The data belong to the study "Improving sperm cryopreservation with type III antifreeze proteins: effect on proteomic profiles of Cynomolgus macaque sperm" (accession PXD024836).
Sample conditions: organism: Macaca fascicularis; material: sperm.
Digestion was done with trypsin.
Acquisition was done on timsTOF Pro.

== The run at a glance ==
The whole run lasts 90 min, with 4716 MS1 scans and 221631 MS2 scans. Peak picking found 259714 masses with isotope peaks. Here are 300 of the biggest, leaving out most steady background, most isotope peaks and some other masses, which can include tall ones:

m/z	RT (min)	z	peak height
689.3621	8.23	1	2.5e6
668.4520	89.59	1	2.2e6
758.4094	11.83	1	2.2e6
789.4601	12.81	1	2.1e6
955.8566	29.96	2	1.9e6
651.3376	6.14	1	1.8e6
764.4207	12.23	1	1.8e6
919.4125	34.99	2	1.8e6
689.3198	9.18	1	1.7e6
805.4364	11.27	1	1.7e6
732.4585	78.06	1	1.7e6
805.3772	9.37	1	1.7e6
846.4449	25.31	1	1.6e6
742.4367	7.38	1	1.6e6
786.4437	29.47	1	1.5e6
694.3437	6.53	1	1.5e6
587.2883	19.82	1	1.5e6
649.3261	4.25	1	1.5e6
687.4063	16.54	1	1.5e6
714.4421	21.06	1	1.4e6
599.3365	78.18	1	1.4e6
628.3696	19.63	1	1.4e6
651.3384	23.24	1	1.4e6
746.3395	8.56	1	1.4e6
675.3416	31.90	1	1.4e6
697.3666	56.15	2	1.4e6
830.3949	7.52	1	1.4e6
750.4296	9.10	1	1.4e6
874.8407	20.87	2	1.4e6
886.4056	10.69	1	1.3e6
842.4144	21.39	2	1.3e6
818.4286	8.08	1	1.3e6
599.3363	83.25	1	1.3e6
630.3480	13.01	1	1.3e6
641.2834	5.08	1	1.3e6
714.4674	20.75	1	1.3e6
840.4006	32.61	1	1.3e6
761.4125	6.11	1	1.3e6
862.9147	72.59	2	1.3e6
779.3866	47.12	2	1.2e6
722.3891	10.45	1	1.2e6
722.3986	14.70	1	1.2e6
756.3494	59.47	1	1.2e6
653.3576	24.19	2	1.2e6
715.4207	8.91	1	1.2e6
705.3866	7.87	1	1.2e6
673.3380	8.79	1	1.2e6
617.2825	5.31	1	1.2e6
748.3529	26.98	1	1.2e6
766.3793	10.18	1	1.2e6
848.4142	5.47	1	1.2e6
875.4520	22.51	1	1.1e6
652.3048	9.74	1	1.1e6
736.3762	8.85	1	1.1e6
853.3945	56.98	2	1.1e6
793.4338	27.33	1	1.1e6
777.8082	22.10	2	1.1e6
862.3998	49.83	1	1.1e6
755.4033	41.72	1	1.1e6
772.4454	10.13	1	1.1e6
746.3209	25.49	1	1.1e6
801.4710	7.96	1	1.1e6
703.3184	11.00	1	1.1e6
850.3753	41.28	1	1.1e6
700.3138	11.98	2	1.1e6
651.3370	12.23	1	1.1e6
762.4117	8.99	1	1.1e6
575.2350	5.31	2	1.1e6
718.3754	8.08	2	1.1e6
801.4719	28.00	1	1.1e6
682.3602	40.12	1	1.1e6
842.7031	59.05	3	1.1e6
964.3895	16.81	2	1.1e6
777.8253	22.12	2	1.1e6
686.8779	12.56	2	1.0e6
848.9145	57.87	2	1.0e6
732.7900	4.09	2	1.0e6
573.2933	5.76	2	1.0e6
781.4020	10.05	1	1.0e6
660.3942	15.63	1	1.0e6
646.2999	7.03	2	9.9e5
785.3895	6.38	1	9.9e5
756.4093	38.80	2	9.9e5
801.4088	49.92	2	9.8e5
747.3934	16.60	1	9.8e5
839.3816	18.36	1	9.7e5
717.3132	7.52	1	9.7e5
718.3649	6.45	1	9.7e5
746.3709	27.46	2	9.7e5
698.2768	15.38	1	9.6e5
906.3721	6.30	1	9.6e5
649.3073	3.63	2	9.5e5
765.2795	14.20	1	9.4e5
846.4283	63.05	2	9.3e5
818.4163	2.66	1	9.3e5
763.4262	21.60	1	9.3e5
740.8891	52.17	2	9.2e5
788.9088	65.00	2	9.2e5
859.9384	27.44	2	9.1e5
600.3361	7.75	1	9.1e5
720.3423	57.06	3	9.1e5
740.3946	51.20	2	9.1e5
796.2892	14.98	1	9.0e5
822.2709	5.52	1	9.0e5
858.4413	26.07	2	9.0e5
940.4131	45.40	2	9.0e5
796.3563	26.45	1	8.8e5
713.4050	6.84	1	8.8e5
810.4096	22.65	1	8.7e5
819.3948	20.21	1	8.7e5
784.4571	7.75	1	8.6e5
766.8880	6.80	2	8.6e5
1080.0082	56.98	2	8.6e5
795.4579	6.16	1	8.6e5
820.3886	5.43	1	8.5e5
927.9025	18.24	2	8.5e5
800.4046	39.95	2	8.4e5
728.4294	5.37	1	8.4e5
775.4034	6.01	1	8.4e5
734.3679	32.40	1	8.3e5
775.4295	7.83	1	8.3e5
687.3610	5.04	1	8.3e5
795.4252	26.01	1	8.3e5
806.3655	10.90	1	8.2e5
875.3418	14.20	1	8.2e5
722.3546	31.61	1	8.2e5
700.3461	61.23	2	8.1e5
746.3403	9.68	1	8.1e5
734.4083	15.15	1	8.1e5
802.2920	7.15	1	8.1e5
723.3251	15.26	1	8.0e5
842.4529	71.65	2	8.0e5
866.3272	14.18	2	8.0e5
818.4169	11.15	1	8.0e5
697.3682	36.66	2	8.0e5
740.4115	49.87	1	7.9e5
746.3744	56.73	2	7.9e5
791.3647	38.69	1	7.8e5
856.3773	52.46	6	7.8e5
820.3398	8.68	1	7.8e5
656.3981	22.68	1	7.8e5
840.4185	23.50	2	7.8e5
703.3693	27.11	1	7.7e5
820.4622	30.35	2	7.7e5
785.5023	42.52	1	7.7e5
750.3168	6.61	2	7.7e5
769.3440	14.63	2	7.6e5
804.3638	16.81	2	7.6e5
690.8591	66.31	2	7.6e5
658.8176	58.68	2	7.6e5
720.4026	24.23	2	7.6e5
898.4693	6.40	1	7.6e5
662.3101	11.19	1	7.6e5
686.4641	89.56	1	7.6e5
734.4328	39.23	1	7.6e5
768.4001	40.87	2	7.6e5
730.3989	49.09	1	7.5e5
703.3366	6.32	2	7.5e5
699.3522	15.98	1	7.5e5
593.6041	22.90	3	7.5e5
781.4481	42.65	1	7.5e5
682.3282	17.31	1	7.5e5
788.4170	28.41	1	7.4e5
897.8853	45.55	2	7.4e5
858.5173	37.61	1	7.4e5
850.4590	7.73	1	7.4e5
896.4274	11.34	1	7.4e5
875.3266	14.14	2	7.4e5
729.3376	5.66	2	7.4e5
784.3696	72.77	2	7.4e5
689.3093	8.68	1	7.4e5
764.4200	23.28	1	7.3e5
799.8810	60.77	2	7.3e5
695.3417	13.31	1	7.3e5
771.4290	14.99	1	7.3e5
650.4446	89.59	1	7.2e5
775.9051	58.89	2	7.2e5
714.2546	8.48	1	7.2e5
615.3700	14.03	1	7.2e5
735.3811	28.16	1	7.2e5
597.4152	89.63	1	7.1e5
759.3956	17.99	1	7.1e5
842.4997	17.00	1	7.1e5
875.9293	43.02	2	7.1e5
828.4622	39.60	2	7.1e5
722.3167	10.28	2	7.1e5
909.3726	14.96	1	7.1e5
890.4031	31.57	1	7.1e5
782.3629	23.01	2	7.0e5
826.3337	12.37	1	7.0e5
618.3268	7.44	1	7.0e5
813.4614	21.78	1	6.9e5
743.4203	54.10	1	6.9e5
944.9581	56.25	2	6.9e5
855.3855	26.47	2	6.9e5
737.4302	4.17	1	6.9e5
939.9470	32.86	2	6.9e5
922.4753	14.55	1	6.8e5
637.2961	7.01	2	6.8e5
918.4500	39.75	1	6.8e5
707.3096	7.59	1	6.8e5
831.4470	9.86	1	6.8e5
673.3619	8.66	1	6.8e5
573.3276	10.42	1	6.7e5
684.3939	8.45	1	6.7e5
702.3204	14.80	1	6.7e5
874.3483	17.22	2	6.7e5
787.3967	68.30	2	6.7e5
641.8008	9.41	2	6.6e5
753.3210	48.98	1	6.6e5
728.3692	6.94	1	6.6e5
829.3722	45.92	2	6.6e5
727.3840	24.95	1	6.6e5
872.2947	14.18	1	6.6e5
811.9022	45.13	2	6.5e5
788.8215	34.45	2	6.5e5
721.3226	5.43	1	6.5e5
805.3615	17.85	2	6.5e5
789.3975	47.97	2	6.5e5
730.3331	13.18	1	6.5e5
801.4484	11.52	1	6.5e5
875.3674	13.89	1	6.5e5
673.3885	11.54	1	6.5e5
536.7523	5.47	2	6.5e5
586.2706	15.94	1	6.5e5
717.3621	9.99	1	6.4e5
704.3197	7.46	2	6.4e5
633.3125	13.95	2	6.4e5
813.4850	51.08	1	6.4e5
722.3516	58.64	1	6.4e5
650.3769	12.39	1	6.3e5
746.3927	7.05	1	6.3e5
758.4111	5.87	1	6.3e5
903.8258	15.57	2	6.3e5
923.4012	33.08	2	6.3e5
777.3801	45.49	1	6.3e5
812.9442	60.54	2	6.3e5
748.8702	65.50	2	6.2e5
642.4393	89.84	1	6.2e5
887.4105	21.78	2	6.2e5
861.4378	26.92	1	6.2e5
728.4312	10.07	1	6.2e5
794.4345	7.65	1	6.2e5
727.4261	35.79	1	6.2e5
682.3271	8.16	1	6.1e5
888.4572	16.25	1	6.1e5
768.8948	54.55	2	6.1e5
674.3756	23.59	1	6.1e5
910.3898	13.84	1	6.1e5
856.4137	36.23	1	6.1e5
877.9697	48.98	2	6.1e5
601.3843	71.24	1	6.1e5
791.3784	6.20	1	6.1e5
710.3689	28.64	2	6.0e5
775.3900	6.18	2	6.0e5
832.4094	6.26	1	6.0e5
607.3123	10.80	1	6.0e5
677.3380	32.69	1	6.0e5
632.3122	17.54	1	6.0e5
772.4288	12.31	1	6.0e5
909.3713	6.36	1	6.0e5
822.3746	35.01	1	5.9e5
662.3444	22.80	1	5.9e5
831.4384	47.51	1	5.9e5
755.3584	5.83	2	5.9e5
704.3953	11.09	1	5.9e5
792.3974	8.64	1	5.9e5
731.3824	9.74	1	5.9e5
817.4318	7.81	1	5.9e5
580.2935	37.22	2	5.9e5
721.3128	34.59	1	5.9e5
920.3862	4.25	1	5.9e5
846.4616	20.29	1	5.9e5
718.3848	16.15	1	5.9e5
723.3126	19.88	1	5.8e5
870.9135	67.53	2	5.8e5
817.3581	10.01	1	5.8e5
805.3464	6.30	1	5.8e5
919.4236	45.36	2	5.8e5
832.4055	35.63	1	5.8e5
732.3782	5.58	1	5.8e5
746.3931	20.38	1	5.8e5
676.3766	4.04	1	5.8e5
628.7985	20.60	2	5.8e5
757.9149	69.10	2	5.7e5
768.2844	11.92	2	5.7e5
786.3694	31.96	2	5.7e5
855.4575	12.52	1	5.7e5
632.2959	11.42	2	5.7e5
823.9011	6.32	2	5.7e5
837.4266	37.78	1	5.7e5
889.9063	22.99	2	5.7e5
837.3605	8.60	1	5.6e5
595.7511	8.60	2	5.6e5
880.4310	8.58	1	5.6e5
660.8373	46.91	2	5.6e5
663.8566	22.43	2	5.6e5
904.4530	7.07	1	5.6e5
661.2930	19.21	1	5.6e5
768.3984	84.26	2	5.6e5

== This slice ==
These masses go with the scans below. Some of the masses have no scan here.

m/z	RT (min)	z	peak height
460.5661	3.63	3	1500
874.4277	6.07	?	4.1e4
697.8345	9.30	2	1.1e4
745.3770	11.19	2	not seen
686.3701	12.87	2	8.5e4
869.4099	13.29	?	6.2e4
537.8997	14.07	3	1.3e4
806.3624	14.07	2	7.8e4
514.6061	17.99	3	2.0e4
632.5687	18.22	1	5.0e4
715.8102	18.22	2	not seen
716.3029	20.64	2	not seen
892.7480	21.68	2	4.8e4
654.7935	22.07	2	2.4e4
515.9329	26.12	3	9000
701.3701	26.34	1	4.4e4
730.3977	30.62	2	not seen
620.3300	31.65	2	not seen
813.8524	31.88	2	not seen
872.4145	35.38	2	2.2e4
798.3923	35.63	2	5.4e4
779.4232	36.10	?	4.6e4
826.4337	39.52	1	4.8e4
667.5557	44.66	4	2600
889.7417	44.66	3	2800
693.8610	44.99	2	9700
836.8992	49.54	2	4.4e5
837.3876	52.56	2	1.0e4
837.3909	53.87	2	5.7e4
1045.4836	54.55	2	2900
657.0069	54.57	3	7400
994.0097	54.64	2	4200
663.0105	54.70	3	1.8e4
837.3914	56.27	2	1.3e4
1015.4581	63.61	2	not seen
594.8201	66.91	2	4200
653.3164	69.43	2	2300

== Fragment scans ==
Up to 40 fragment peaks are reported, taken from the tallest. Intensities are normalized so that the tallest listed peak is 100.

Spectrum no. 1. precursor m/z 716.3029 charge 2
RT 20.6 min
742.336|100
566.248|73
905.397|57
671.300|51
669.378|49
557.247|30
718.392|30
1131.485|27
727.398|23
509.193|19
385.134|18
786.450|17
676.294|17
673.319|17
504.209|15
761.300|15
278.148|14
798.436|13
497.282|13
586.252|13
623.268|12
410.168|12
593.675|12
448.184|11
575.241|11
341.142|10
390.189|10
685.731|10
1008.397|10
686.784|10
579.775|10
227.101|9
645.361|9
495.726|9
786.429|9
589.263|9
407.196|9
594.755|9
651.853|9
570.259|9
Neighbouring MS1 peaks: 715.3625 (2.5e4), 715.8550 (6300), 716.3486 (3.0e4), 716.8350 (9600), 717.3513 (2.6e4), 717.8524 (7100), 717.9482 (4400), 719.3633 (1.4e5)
Best candidate: ADGGPEYATYQ[Deamidated]MK, 0.98
Fragment ions: 278.148: y2, 407.196: y3, 570.259: y4, 671.300: y5, 742.336: y6, 905.397: y7, 1131.485: y9, 566.248: y9^2, 594.755: y10^2, 623.268: y11^2, 761.300: b8, 557.247: y9-18^2, 586.252: y10-17^2, 509.193: b6-18, 227.101: PE internal, 341.142: GGPE internal

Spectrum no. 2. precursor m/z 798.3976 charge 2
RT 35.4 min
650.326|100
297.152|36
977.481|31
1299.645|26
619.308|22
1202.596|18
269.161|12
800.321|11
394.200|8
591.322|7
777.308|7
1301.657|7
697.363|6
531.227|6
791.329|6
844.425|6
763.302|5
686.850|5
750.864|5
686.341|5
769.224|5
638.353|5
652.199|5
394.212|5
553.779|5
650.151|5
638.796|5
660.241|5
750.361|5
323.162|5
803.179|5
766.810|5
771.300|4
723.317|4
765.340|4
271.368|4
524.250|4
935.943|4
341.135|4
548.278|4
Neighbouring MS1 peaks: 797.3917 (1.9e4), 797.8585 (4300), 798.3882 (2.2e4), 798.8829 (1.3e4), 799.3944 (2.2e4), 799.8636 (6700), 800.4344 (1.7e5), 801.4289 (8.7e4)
Best candidate: PAGAPPQPQDLEFTK, 0.85; or something unlisted, 0.15
Fragment ions: 977.481: y8, 1202.596: y10, 1299.645: y11, 650.326: y11^2, 297.152: b4, 394.212: b5, 619.308: b7, 844.425: b9, 591.322: a7, 548.278: PPQPQ internal

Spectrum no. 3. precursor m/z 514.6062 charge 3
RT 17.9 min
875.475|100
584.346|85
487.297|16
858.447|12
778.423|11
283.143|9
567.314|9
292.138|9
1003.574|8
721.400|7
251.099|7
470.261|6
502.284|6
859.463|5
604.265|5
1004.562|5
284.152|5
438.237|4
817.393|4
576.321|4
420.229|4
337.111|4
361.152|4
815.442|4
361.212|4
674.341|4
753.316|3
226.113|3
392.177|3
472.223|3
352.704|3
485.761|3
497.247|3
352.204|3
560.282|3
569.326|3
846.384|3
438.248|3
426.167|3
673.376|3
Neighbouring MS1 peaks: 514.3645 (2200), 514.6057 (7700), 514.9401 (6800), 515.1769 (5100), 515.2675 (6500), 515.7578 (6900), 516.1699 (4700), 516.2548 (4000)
Best candidate: IDYFKPGHPQALR, 0.99
Fragment ions: 487.297: y4, 584.346: y5, 721.400: y6, 361.212: y6^2, 778.423: y7, 875.475: y8, 438.248: y8^2, 1003.574: y9, 502.284: y9^2, 392.177: b3, 470.261: y4-17, 567.314: y5-17, 858.447: y8-17, 292.138: PGH internal, 420.229: KPGH internal

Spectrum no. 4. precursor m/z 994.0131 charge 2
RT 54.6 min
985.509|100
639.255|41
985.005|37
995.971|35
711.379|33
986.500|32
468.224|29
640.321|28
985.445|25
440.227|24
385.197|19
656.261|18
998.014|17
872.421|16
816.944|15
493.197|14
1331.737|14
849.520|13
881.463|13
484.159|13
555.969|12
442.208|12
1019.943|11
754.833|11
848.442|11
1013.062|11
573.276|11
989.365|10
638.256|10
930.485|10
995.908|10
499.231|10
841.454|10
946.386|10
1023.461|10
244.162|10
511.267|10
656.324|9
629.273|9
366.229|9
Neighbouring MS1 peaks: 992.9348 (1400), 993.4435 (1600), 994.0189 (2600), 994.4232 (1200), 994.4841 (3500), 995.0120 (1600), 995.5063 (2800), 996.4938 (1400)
Best candidate: EPEHYPLPTVLPPLC[Carbamidomethyl]PK, 0.60; or something unlisted, 0.40
Fragment ions: 244.162: y2, 711.379: y6, 493.197: b4, 656.261: b5, 638.256: b5-18, 573.276: b10-18^2, 985.005: precursor-18^2, 985.509: precursor-17^2, 468.224: PPLC[Carbamidomethyl] internal, 511.267: HYPL internal

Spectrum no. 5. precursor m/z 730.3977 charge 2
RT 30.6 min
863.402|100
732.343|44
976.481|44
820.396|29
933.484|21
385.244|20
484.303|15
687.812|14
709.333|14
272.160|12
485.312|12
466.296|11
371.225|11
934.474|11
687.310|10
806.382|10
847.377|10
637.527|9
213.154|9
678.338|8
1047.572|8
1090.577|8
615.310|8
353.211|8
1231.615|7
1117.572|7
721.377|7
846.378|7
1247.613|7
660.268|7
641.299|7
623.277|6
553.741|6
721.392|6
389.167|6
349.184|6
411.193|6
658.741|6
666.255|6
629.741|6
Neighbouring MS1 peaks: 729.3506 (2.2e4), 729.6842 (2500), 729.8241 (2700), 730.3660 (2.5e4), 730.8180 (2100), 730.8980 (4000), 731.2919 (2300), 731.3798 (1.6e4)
Best candidate: LVSALIGEEK[Carbamyl]ETK, 0.30; or LVSALIGEEKETK[Carbamyl], 0.10; or something unlisted, 0.60
Too few site-determining ions to place the modification firmly.
Fragment ions for the leading candidate: 806.382: y6, 863.402: y7, 976.481: y8, 371.225: b4, 846.378: y7-17, 615.310: y11-18^2, 353.211: b4-18, 466.296: b5-18, 721.392: precursor-18^2, 272.160: SAL internal, 385.244: SALI internal

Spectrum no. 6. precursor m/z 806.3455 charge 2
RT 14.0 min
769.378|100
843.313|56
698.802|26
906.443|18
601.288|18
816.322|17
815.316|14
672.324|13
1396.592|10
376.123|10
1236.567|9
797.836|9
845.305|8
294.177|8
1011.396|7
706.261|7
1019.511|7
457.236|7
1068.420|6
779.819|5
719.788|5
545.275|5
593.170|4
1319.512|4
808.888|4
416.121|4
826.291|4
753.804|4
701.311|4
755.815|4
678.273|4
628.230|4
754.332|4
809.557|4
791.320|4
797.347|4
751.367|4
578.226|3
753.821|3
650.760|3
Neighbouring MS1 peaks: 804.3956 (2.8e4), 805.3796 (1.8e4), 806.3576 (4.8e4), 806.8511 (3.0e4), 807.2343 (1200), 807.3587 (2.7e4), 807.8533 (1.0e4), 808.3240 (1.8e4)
Best candidate: SQC[Carbamidomethyl]GC[Carbamidomethyl]LHPAGSYFK, 0.99
Fragment ions: 294.177: y2, 457.236: y3, 601.288: y5, 672.324: y6, 769.378: y7, 906.443: y8, 1019.511: y9, 1236.567: y11, 1396.592: y12, 698.802: y12^2, 376.123: b3, 593.170: b5, 706.261: b6, 843.313: b7, 1011.396: b9, 1068.420: b10, 578.226: b11^2, 751.367: y7-18, 753.821: y13-18^2, 416.121: b4-17, 826.291: b7-17, 650.760: b12-18^2, 815.316: a7, 797.347: precursor-18^2, 797.836: precursor-17^2

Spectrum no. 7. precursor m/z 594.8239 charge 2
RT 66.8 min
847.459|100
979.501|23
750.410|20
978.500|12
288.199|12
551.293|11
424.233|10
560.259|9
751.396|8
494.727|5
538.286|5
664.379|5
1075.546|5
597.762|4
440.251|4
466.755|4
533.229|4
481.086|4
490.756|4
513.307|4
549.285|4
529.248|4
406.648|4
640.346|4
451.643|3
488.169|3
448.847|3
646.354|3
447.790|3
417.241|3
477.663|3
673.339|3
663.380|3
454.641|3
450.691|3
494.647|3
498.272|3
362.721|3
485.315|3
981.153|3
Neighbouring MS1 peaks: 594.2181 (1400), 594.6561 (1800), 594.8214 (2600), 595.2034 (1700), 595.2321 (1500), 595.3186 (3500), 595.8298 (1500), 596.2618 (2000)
Best candidate: LPMPSLFDIR, 0.99
Fragment ions: 288.199: y2, 663.380: y5, 750.410: y6, 847.459: y7, 424.233: y7^2, 978.500: y8, 1075.546: y9, 538.286: y9^2, 646.354: y5-17

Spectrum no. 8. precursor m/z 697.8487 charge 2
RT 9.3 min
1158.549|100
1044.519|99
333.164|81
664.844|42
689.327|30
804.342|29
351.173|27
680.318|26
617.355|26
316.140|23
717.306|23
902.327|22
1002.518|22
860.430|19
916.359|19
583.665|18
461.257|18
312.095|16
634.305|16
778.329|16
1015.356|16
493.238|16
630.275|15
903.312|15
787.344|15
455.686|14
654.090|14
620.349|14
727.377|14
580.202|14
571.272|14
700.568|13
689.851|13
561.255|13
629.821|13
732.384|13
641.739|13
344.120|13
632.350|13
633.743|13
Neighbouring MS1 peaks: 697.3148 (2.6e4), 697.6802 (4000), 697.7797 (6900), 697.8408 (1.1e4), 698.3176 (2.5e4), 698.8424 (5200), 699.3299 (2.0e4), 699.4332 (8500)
Best candidate: HVNPSQDELTVR, 0.90
Fragment ions: 617.355: y5, 732.384: y6, 860.430: y7, 1044.519: y9, 1158.549: y10, 351.173: b3, 778.329: b7, 561.255: b10^2, 571.272: y10-17^2, 333.164: b3-18, 689.327: precursor-17^2

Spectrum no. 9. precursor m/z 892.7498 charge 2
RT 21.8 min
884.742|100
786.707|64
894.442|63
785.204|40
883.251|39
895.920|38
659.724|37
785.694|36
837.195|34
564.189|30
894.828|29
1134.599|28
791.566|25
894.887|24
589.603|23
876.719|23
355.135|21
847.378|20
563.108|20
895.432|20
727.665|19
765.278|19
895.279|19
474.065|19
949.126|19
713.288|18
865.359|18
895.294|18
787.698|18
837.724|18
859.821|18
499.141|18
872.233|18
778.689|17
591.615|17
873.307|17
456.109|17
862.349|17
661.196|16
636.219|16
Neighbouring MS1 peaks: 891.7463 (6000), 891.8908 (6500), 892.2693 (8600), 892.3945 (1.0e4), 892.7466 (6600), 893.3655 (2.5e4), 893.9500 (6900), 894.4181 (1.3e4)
Best candidate: unidentified

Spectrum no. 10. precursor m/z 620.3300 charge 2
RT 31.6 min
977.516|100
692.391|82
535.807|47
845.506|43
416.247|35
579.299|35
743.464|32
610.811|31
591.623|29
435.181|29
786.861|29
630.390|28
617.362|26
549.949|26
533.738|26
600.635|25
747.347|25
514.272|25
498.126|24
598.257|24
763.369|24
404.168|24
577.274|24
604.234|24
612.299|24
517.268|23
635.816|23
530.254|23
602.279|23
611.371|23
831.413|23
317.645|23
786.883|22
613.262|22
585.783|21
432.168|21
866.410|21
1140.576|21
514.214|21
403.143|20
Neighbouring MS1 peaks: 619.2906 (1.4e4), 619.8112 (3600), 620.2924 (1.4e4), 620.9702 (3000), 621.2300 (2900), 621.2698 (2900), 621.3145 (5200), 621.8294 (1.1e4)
Best candidate: VYGDIIYTPAK, 0.99
Fragment ions: 416.247: y4, 692.391: y6, 977.516: y9, 1140.576: y10, 435.181: b4, 530.254: b5-18

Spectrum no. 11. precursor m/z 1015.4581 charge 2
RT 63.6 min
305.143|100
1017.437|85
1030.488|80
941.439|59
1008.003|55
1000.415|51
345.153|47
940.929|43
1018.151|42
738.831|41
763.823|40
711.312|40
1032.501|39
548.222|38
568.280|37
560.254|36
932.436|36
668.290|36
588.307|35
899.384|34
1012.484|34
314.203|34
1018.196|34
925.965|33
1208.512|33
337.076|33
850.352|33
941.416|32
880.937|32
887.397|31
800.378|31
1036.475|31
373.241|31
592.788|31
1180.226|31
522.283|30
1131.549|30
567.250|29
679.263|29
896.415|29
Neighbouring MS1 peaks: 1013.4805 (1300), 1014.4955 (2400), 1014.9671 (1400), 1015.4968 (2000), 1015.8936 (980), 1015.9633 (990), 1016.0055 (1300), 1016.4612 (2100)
Best candidate: LVTSPC[Carbamidomethyl]C[Carbamidomethyl]IVTSTYGWTAN, 0.85; or something unlisted, 0.15
Fragment ions: 305.143: y3, 711.312: y6, 899.384: y8, 1000.415: y9, 314.203: b3, 1030.488: b9, 1131.549: b10, 1012.484: b9-18, 345.153: GWT internal

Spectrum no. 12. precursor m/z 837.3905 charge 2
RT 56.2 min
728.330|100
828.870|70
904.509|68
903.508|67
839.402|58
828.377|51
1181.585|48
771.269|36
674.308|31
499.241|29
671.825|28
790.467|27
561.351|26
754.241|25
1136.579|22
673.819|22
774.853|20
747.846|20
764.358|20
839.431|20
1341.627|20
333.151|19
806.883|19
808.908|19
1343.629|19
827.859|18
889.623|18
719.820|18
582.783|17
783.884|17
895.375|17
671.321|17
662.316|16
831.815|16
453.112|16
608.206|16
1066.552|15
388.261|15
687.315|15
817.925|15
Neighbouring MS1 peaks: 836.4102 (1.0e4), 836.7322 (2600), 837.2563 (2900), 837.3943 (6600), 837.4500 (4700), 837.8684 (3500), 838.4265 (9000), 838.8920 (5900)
Best candidate: FANC[Carbamidomethyl]N[Deamidated]YNDISTLLK, 0.80; or something unlisted, 0.20
Fragment ions: 561.351: y5, 903.508: y8, 1066.552: y9, 1181.585: y10, 1341.627: y11, 671.321: y11^2, 728.330: y12^2, 333.151: b3, 608.206: b5, 771.269: b6, 582.783: y10-17^2, 662.316: y11-18^2, 719.820: y12-17^2, 754.241: b6-17, 828.377: precursor-18^2, 828.870: precursor-17^2, 904.509: y8+i

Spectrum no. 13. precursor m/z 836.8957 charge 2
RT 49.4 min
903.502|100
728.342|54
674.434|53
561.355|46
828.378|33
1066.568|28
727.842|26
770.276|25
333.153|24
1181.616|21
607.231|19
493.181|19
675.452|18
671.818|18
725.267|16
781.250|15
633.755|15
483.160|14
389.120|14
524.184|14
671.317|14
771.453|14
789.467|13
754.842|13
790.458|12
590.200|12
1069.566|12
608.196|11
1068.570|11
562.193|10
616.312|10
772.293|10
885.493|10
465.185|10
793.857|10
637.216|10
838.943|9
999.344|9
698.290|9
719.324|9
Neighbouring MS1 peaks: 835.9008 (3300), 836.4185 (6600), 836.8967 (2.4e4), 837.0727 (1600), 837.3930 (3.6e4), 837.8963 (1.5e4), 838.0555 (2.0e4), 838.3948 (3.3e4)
Best candidate: FANC[Carbamidomethyl]NYNDISTLLK, 0.99
Fragment ions: 561.355: y5, 674.434: y6, 789.467: y7, 903.502: y8, 1066.568: y9, 727.842: y12^2, 333.153: b3, 493.181: b4, 607.231: b5, 770.276: b6, 999.344: b8, 771.453: y7-18, 885.493: y8-18, 719.324: y12-17^2, 754.842: y13-17^2, 590.200: b5-17, 465.185: a4, 828.378: precursor-17^2, 389.120: NC[Carbamidomethyl]N internal

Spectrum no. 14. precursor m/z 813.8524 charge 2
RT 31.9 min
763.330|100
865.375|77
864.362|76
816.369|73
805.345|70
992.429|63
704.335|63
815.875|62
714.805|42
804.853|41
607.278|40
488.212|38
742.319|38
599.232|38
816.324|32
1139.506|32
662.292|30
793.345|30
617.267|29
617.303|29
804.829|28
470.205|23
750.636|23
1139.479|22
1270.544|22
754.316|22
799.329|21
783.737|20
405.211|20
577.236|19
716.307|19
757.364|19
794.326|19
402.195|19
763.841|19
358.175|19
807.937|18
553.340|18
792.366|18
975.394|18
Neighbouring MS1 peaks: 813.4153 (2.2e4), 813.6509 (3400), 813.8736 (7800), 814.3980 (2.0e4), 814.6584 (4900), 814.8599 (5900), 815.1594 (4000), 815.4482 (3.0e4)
Best candidate: TPGTMFQC[Carbamidomethyl]SWQQR, 0.99
Fragment ions: 617.303: y4, 704.335: y5, 864.362: y6, 992.429: y7, 1139.506: y8, 1270.544: y9, 714.805: y11^2, 488.212: b5, 763.330: b7, 975.394: y7-17, 754.316: y12-18^2, 470.205: b5-18, 617.267: b6-18, 804.853: precursor-18^2, 805.345: precursor-17^2, 662.292: PGTMFQ internal

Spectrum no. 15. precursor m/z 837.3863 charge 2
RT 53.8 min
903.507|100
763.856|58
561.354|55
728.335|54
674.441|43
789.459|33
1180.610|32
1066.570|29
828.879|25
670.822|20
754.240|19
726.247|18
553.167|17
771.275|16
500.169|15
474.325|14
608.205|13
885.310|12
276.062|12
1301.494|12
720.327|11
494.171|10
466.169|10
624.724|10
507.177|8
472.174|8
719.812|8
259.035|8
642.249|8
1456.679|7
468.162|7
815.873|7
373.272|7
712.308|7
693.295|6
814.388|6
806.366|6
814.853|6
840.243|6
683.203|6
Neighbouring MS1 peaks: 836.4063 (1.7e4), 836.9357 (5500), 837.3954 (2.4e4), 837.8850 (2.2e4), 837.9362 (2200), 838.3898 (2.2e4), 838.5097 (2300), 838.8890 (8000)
Relative to scan 13, this peptide measures about 0.98 Da heavier. The peaks in common include scan 13's y5, y6, y7, y8 and y9. Shifted by that mass, divided by the ion's charge: scan 13's b4 to 494.171, b5 to 608.205, b6 to 771.275, y12^2 to 728.335.
Best candidate: FAN[Deamidated]C[Carbamidomethyl]NYNDISTLLK, 0.98
Fragment ions: 373.272: y3, 474.325: y4, 561.354: y5, 674.441: y6, 789.459: y7, 903.507: y8, 1066.570: y9, 1180.610: y10, 670.822: y11^2, 728.335: y12^2, 763.856: y13^2, 494.171: b4, 608.205: b5, 771.275: b6, 885.310: b7, 1301.494: b11, 719.812: y12-17^2, 754.240: b6-17, 466.169: a4, 828.879: precursor-17^2, 276.062: N[Deamidated]C[Carbamidomethyl] internal, 507.177: NYND internal, 553.167: N[Deamidated]C[Carbamidomethyl]NY internal

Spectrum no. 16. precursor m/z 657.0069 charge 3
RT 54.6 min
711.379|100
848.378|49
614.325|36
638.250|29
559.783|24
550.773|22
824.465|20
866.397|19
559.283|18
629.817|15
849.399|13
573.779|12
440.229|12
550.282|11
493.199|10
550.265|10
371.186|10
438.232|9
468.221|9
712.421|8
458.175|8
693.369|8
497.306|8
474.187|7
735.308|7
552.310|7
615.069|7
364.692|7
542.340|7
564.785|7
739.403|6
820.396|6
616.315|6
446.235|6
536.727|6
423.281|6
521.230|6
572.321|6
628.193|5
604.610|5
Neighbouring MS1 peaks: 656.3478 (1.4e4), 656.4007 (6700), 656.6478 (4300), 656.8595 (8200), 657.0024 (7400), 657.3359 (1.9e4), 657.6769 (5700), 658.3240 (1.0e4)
Best candidate: EPEHYPLPT[Dehydrated]VLPPLC[Carbamidomethyl]PK, 0.40; or something unlisted, 0.60
Fragment ions: 614.325: y5, 711.379: y6, 824.465: y7, 552.310: y10^2, 493.199: b4, 866.397: b7, 629.817: b11^2, 638.250: b5-18, 735.308: b6-18, 848.378: b7-18, 468.221: PPLC[Carbamidomethyl] internal

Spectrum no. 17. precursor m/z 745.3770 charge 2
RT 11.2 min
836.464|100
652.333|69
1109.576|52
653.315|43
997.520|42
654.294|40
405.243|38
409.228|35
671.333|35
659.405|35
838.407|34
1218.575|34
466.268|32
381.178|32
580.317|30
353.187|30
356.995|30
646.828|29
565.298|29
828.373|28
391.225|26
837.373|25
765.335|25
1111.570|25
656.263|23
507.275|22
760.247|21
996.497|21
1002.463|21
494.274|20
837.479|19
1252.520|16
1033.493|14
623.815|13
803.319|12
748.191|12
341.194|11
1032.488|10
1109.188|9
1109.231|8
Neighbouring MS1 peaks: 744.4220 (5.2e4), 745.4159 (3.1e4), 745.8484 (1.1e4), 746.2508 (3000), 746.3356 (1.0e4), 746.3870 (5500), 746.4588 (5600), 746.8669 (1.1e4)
Best candidate: SVGHIC[Carbamidomethyl]GGSLIHPR, 0.90
Fragment ions: 409.228: y3, 836.464: y8, 996.497: y9, 1109.576: y10, 623.815: y11^2, 652.333: y12^2, 381.178: b4, 494.274: b5, 654.294: b6, 1218.575: b12, 837.373: b9-18, 353.187: a4

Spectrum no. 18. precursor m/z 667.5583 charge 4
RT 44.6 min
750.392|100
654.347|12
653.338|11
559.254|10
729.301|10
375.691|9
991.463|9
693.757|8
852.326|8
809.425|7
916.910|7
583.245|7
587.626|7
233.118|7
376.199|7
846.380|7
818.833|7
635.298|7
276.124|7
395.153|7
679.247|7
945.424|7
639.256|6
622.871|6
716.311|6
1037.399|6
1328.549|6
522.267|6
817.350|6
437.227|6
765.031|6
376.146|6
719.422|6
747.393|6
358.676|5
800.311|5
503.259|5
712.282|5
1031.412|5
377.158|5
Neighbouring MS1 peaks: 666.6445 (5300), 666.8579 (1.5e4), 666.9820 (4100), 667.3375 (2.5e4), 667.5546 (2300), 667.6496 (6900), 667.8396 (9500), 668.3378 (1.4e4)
Best candidate: PYDSSEDDKEYVGFATLPNQVHR, 0.60; or something unlisted, 0.40
Fragment ions: 653.338: y5, 750.392: y6, 376.146: b3, 679.247: b6, 1037.399: b9, 522.267: y4-17

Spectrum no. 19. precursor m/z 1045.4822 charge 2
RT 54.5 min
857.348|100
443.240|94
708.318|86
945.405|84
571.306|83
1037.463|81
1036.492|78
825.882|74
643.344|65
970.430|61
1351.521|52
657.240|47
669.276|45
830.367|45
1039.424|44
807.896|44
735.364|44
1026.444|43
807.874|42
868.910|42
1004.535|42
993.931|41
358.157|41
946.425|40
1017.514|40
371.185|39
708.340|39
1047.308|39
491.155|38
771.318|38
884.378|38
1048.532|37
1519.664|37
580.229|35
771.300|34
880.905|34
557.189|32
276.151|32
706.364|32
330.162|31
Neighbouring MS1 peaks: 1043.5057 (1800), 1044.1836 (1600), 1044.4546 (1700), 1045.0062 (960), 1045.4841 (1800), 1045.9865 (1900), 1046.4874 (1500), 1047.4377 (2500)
Best candidate: ISEIQYGDTLLSTYDDEK, 0.90
Fragment ions: 276.151: y2, 669.276: y5, 857.348: y7, 970.430: y8, 1519.664: y13, 880.905: y15^2, 330.162: b3, 443.240: b4, 571.306: b5, 1036.492: precursor-18^2

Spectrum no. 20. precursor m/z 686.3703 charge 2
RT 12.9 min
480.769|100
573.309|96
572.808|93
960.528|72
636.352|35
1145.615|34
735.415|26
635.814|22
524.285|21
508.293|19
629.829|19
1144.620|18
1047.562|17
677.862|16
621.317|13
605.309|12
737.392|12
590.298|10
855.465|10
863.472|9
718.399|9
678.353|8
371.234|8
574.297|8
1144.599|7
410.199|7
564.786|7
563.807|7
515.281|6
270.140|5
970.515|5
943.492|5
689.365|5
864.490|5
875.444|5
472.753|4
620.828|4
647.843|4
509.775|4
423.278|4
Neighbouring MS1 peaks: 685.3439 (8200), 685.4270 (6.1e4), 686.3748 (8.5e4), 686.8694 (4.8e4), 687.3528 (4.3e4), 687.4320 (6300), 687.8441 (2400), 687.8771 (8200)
Best candidate: not identified

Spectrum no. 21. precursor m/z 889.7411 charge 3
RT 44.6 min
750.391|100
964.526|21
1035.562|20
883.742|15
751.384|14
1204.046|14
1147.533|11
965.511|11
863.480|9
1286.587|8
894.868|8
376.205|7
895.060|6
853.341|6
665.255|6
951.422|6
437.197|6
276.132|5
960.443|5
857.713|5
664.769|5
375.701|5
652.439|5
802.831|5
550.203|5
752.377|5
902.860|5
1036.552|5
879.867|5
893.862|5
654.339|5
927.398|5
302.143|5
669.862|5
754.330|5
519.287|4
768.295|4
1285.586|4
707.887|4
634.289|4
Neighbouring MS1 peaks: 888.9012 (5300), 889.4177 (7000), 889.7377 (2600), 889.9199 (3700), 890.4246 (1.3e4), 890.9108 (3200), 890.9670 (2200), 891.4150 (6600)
Best candidate: PYDSSEDDKEYVGFATLPNQVHR, 0.90
Fragment ions: 750.391: y6, 375.701: y6^2, 863.480: y7, 964.526: y8, 1035.562: y9, 669.862: y12^2, 1204.046: y21^2, 1285.586: y22^2, 665.255: b11^2, 893.862: b16-18^2, 883.742: precursor-18^3, 276.132: GFA internal

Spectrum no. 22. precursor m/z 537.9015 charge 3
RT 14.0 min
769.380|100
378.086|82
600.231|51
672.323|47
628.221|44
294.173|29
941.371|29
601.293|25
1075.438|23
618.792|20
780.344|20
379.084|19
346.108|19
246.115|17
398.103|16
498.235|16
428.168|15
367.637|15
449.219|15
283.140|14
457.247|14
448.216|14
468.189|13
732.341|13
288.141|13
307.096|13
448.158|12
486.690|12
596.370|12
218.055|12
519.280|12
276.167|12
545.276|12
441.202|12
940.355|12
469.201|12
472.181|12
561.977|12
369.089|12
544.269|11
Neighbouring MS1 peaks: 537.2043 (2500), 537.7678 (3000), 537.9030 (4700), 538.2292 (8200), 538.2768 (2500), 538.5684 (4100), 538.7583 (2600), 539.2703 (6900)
The same neutral mass as scan 6, at another charge and at about the same time. The peaks in common include that scan's y2, y3, y5, y6 and y7.
Best candidate: SQC[Carbamidomethyl]GC[Carbamidomethyl]LHPAGSYFK, 0.90
Fragment ions: 294.173: y2, 457.247: y3, 544.269: y4, 601.293: y5, 672.323: y6, 769.380: y7, 618.792: y11^2, 940.355: b8, 276.167: y2-18, 378.086: C[Carbamidomethyl]GC[Carbamidomethyl] internal

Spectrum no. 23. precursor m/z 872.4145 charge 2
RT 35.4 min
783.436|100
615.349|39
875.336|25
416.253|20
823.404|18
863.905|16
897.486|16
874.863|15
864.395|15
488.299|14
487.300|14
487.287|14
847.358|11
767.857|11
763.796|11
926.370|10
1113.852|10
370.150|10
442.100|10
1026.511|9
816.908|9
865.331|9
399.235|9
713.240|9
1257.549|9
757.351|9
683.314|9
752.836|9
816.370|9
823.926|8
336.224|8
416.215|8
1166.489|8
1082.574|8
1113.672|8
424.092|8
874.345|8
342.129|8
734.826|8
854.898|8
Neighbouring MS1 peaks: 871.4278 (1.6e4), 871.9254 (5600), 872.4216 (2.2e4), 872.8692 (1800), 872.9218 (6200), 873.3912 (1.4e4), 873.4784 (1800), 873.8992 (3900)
Best candidate: LSVDC[Carbamidomethyl]SANNPAQAQLR, 0.80; or something unlisted, 0.20
Fragment ions: 487.300: y4, 615.349: y5, 783.436: y7, 897.486: y8, 1082.574: y10, 847.358: b8, 1257.549: b12, 399.235: y3-17, 863.905: precursor-17^2

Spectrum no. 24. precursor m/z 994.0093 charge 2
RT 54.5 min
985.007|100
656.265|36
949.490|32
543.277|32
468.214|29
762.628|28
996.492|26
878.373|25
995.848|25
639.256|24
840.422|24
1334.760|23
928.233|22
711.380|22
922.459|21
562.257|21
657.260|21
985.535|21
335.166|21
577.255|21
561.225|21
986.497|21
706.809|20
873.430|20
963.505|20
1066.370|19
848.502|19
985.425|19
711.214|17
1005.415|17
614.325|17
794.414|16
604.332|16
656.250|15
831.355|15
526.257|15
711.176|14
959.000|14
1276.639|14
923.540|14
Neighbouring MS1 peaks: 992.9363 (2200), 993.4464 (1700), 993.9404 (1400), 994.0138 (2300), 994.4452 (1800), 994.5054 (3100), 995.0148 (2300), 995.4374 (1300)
Best candidate: EPEHYPLPTVLPPLC[Carbamidomethyl]PK, 0.90
Fragment ions: 614.325: y5, 711.380: y6, 923.540: y8, 656.265: b5, 1276.639: b11, 985.007: precursor-18^2

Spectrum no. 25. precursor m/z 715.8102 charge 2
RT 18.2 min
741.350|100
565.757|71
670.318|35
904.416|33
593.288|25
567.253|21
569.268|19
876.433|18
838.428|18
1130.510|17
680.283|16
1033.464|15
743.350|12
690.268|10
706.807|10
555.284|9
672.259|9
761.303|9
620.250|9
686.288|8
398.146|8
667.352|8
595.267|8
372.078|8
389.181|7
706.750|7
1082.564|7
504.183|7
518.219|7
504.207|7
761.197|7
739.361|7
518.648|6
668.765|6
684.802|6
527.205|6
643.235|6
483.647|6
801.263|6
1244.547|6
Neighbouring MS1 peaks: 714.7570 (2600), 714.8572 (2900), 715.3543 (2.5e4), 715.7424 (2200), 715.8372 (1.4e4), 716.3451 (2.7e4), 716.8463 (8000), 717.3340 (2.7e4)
Compared with scan 1, the neutral mass is about 0.99 Da lighter. Recurring here: that scan's b8. Moved by the same mass: that scan's y4 to 569.268, y5 to 670.318, y6 to 741.350, y7 to 904.416, y9 to 1130.510.
Best candidate: ADGGPEYATYQMK, 0.99
Fragment ions: 569.268: y4, 670.318: y5, 741.350: y6, 904.416: y7, 1033.464: y8, 1130.510: y9, 565.757: y9^2, 1244.547: y11, 527.205: b6, 690.268: b7, 761.303: b8, 389.181: y3-17, 672.259: b7-18, 706.807: precursor-18^2

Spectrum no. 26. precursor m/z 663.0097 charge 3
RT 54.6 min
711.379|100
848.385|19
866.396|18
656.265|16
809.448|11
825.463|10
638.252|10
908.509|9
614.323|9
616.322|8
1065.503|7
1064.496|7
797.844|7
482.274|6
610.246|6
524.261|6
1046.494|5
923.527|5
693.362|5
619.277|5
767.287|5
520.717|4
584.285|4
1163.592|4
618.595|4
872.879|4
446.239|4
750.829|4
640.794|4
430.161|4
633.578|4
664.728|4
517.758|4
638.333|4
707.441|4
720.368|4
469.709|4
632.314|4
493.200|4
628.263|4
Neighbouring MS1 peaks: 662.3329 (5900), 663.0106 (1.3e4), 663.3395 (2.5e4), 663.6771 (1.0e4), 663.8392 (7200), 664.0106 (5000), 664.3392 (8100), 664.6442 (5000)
The same neutral mass as scan 24, in a different charge state and at about the same time. The peaks in common include that scan's b5, y5, y6 and y8.
Best candidate: EPEHYPLPTVLPPLC[Carbamidomethyl]PK, 0.90
Fragment ions: 614.323: y5, 711.379: y6, 923.527: y8, 493.200: b4, 656.265: b5, 866.396: b7, 1064.496: b9, 638.252: b5-18, 848.385: b7-18, 1046.494: b9-18, 628.263: a5, 1065.503: b9+i

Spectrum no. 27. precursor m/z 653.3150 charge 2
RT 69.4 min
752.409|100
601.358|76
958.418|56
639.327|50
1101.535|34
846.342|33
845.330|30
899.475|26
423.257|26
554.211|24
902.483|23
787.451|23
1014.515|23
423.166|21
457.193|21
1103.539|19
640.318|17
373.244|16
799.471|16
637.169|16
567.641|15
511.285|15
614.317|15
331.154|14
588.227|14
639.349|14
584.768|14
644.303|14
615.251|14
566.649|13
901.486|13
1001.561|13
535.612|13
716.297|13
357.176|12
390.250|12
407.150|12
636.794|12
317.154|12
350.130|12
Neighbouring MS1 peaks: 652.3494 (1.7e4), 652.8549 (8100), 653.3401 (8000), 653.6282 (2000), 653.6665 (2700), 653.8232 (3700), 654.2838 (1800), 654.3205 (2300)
Best candidate: GFSDFLESYIK, 0.99
Fragment ions: 423.257: y3, 639.327: y5, 752.409: y6, 899.475: y7, 1014.515: y8, 1101.535: y9, 407.150: b4, 554.211: b5, 644.303: precursor-18^2, 350.130: FSD internal
Likely also present: GHYTEGAELVDSVLDVVR/3 at m/z 653.66, with 601.358: y5, 845.330: b8, 902.483: y8, 958.418: b9

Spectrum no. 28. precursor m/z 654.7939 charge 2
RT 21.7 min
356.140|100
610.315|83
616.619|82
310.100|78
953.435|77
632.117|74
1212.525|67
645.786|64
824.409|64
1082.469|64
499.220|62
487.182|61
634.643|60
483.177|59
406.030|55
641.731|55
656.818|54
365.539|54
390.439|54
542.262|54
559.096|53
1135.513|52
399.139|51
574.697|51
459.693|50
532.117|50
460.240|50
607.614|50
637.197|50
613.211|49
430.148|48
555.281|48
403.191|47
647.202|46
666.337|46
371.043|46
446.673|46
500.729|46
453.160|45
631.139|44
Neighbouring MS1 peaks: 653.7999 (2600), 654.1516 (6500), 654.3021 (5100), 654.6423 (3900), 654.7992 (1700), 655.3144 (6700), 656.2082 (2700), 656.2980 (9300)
Best candidate: PEEESAYVAGEK, 0.35; or something unlisted, 0.65
Fragment ions: 666.337: y6, 824.409: y8, 356.140: b3, 645.786: precursor-18^2

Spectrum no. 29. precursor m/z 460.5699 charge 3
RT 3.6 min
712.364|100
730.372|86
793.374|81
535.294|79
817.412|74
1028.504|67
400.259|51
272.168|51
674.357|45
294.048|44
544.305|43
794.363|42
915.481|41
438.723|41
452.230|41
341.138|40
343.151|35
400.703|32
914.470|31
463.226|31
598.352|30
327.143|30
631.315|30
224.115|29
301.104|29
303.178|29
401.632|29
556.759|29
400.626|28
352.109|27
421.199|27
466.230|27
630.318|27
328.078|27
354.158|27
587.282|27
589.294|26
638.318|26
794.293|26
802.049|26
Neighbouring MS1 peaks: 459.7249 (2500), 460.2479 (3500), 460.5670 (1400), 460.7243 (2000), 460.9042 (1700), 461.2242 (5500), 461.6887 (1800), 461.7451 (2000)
Best candidate: LTHNPSGEGSKPR, 0.99
Fragment ions: 272.168: y2, 400.259: y3, 544.305: y5, 730.372: y7, 817.412: y8, 914.470: y9, 1028.504: y10, 466.230: b4, 712.364: y7-18, 400.703: y8-17^2

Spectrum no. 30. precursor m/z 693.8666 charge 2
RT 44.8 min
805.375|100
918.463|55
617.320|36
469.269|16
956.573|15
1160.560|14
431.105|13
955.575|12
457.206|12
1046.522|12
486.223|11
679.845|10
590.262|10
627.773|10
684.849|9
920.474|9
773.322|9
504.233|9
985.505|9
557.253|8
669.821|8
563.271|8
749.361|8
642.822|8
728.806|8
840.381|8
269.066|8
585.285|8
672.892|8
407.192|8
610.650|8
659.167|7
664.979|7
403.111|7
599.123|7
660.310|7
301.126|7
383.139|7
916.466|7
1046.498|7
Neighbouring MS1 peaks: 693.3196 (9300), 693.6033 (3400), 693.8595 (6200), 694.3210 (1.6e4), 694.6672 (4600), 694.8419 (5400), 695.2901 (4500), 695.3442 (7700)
Best candidate: LLNQLGMIEEAR, 0.99
Fragment ions: 504.233: y4, 617.320: y5, 805.375: y7, 918.463: y8, 1046.522: y9, 1160.560: y10, 469.269: b4, 486.223: y4-18, 684.849: precursor-18^2

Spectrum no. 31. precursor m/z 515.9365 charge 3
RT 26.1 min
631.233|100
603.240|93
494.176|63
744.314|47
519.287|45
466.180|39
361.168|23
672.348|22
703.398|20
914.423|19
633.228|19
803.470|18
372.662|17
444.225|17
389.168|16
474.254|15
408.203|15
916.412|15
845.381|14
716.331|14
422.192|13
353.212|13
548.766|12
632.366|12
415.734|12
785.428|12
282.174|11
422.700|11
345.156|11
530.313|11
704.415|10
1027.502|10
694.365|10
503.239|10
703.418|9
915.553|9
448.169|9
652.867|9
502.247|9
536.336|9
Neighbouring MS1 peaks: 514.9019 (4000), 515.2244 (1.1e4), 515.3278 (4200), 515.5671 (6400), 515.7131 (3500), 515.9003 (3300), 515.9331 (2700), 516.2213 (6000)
Best candidate: E[Dehydrated]MGGHHIVALC[Carbamidomethyl]VLK, 0.35; or something unlisted, 0.65
Fragment ions: 519.287: y4, 632.366: y5, 703.418: y6, 915.553: y8, 494.176: b5, 631.233: b6, 744.314: b7, 372.662: b7^2, 422.192: b8^2, 914.423: b9, 1027.502: b10, 466.180: a5, 603.240: a6, 345.156: ALC[Carbamidomethyl] internal, 444.225: VALC[Carbamidomethyl] internal

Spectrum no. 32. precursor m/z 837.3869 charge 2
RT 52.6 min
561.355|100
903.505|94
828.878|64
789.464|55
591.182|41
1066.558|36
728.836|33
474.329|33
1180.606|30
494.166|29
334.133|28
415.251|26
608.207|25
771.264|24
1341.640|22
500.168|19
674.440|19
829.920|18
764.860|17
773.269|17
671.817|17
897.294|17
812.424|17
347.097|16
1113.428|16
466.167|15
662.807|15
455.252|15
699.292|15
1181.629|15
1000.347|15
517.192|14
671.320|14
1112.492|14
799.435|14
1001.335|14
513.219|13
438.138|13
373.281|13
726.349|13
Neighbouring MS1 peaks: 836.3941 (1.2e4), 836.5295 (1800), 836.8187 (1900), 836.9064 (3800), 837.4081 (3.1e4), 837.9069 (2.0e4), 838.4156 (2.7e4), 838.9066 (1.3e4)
Same precursor as scan 15. The peaks in common include that scan's y3, y4, y5, y6, y7, y8, y9 and y10.
Best candidate: FAN[Deamidated]C[Carbamidomethyl]NYNDISTLLK, 0.95
Fragment ions: 373.281: y3, 474.329: y4, 561.355: y5, 674.440: y6, 789.464: y7, 903.505: y8, 1066.558: y9, 1180.606: y10, 334.133: b3, 494.166: b4, 608.207: b5, 771.264: b6, 1000.347: b8, 1113.428: b9, 591.182: b5-17, 466.167: a4, 828.878: precursor-17^2, 347.097: AN[Deamidated]C[Carbamidomethyl] internal, 415.251: ISTL internal, 438.138: C[Carbamidomethyl]NY internal

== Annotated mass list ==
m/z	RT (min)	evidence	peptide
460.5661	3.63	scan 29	LTHNPSGEGSKPR
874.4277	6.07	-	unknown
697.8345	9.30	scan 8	HVNPSQDELTVR
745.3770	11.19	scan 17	SVGHIC[Carbamidomethyl]GGSLIHPR
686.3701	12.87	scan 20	unknown
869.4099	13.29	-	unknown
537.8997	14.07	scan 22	SQC[Carbamidomethyl]GC[Carbamidomethyl]LHPAGSYFK
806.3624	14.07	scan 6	SQC[Carbamidomethyl]GC[Carbamidomethyl]LHPAGSYFK
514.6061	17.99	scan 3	IDYFKPGHPQALR
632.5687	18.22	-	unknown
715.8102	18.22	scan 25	ADGGPEYATYQMK
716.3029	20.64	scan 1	ADGGPEYATYQ[Deamidated]MK
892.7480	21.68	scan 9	unknown
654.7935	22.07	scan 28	PEEESAYVAGEK (only a guess)
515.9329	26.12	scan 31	E[Dehydrated]MGGHHIVALC[Carbamidomethyl]VLK (only a guess)
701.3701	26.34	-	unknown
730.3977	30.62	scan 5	LVSALIGEEK[Carbamyl]ETK (only a guess)
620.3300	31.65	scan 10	VYGDIIYTPAK
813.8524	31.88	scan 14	TPGTMFQC[Carbamidomethyl]SWQQR
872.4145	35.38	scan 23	LSVDC[Carbamidomethyl]SANNPAQAQLR (uncertain)
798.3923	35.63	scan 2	PAGAPPQPQDLEFTK
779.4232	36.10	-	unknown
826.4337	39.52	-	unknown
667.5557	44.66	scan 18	PYDSSEDDKEYVGFATLPNQVHR (uncertain)
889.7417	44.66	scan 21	PYDSSEDDKEYVGFATLPNQVHR
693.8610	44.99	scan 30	LLNQLGMIEEAR
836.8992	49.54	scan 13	FANC[Carbamidomethyl]NYNDISTLLK
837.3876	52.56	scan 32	FAN[Deamidated]C[Carbamidomethyl]NYNDISTLLK
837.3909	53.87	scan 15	FAN[Deamidated]C[Carbamidomethyl]NYNDISTLLK
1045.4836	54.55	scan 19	ISEIQYGDTLLSTYDDEK
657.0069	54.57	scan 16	EPEHYPLPT[Dehydrated]VLPPLC[Carbamidomethyl]PK (only a guess)
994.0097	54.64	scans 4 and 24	EPEHYPLPTVLPPLC[Carbamidomethyl]PK
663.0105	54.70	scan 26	EPEHYPLPTVLPPLC[Carbamidomethyl]PK
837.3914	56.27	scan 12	FANC[Carbamidomethyl]N[Deamidated]YNDISTLLK (uncertain)
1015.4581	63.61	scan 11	LVTSPC[Carbamidomethyl]C[Carbamidomethyl]IVTSTYGWTAN
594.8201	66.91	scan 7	LPMPSLFDIR
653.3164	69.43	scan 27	GFSDFLESYIK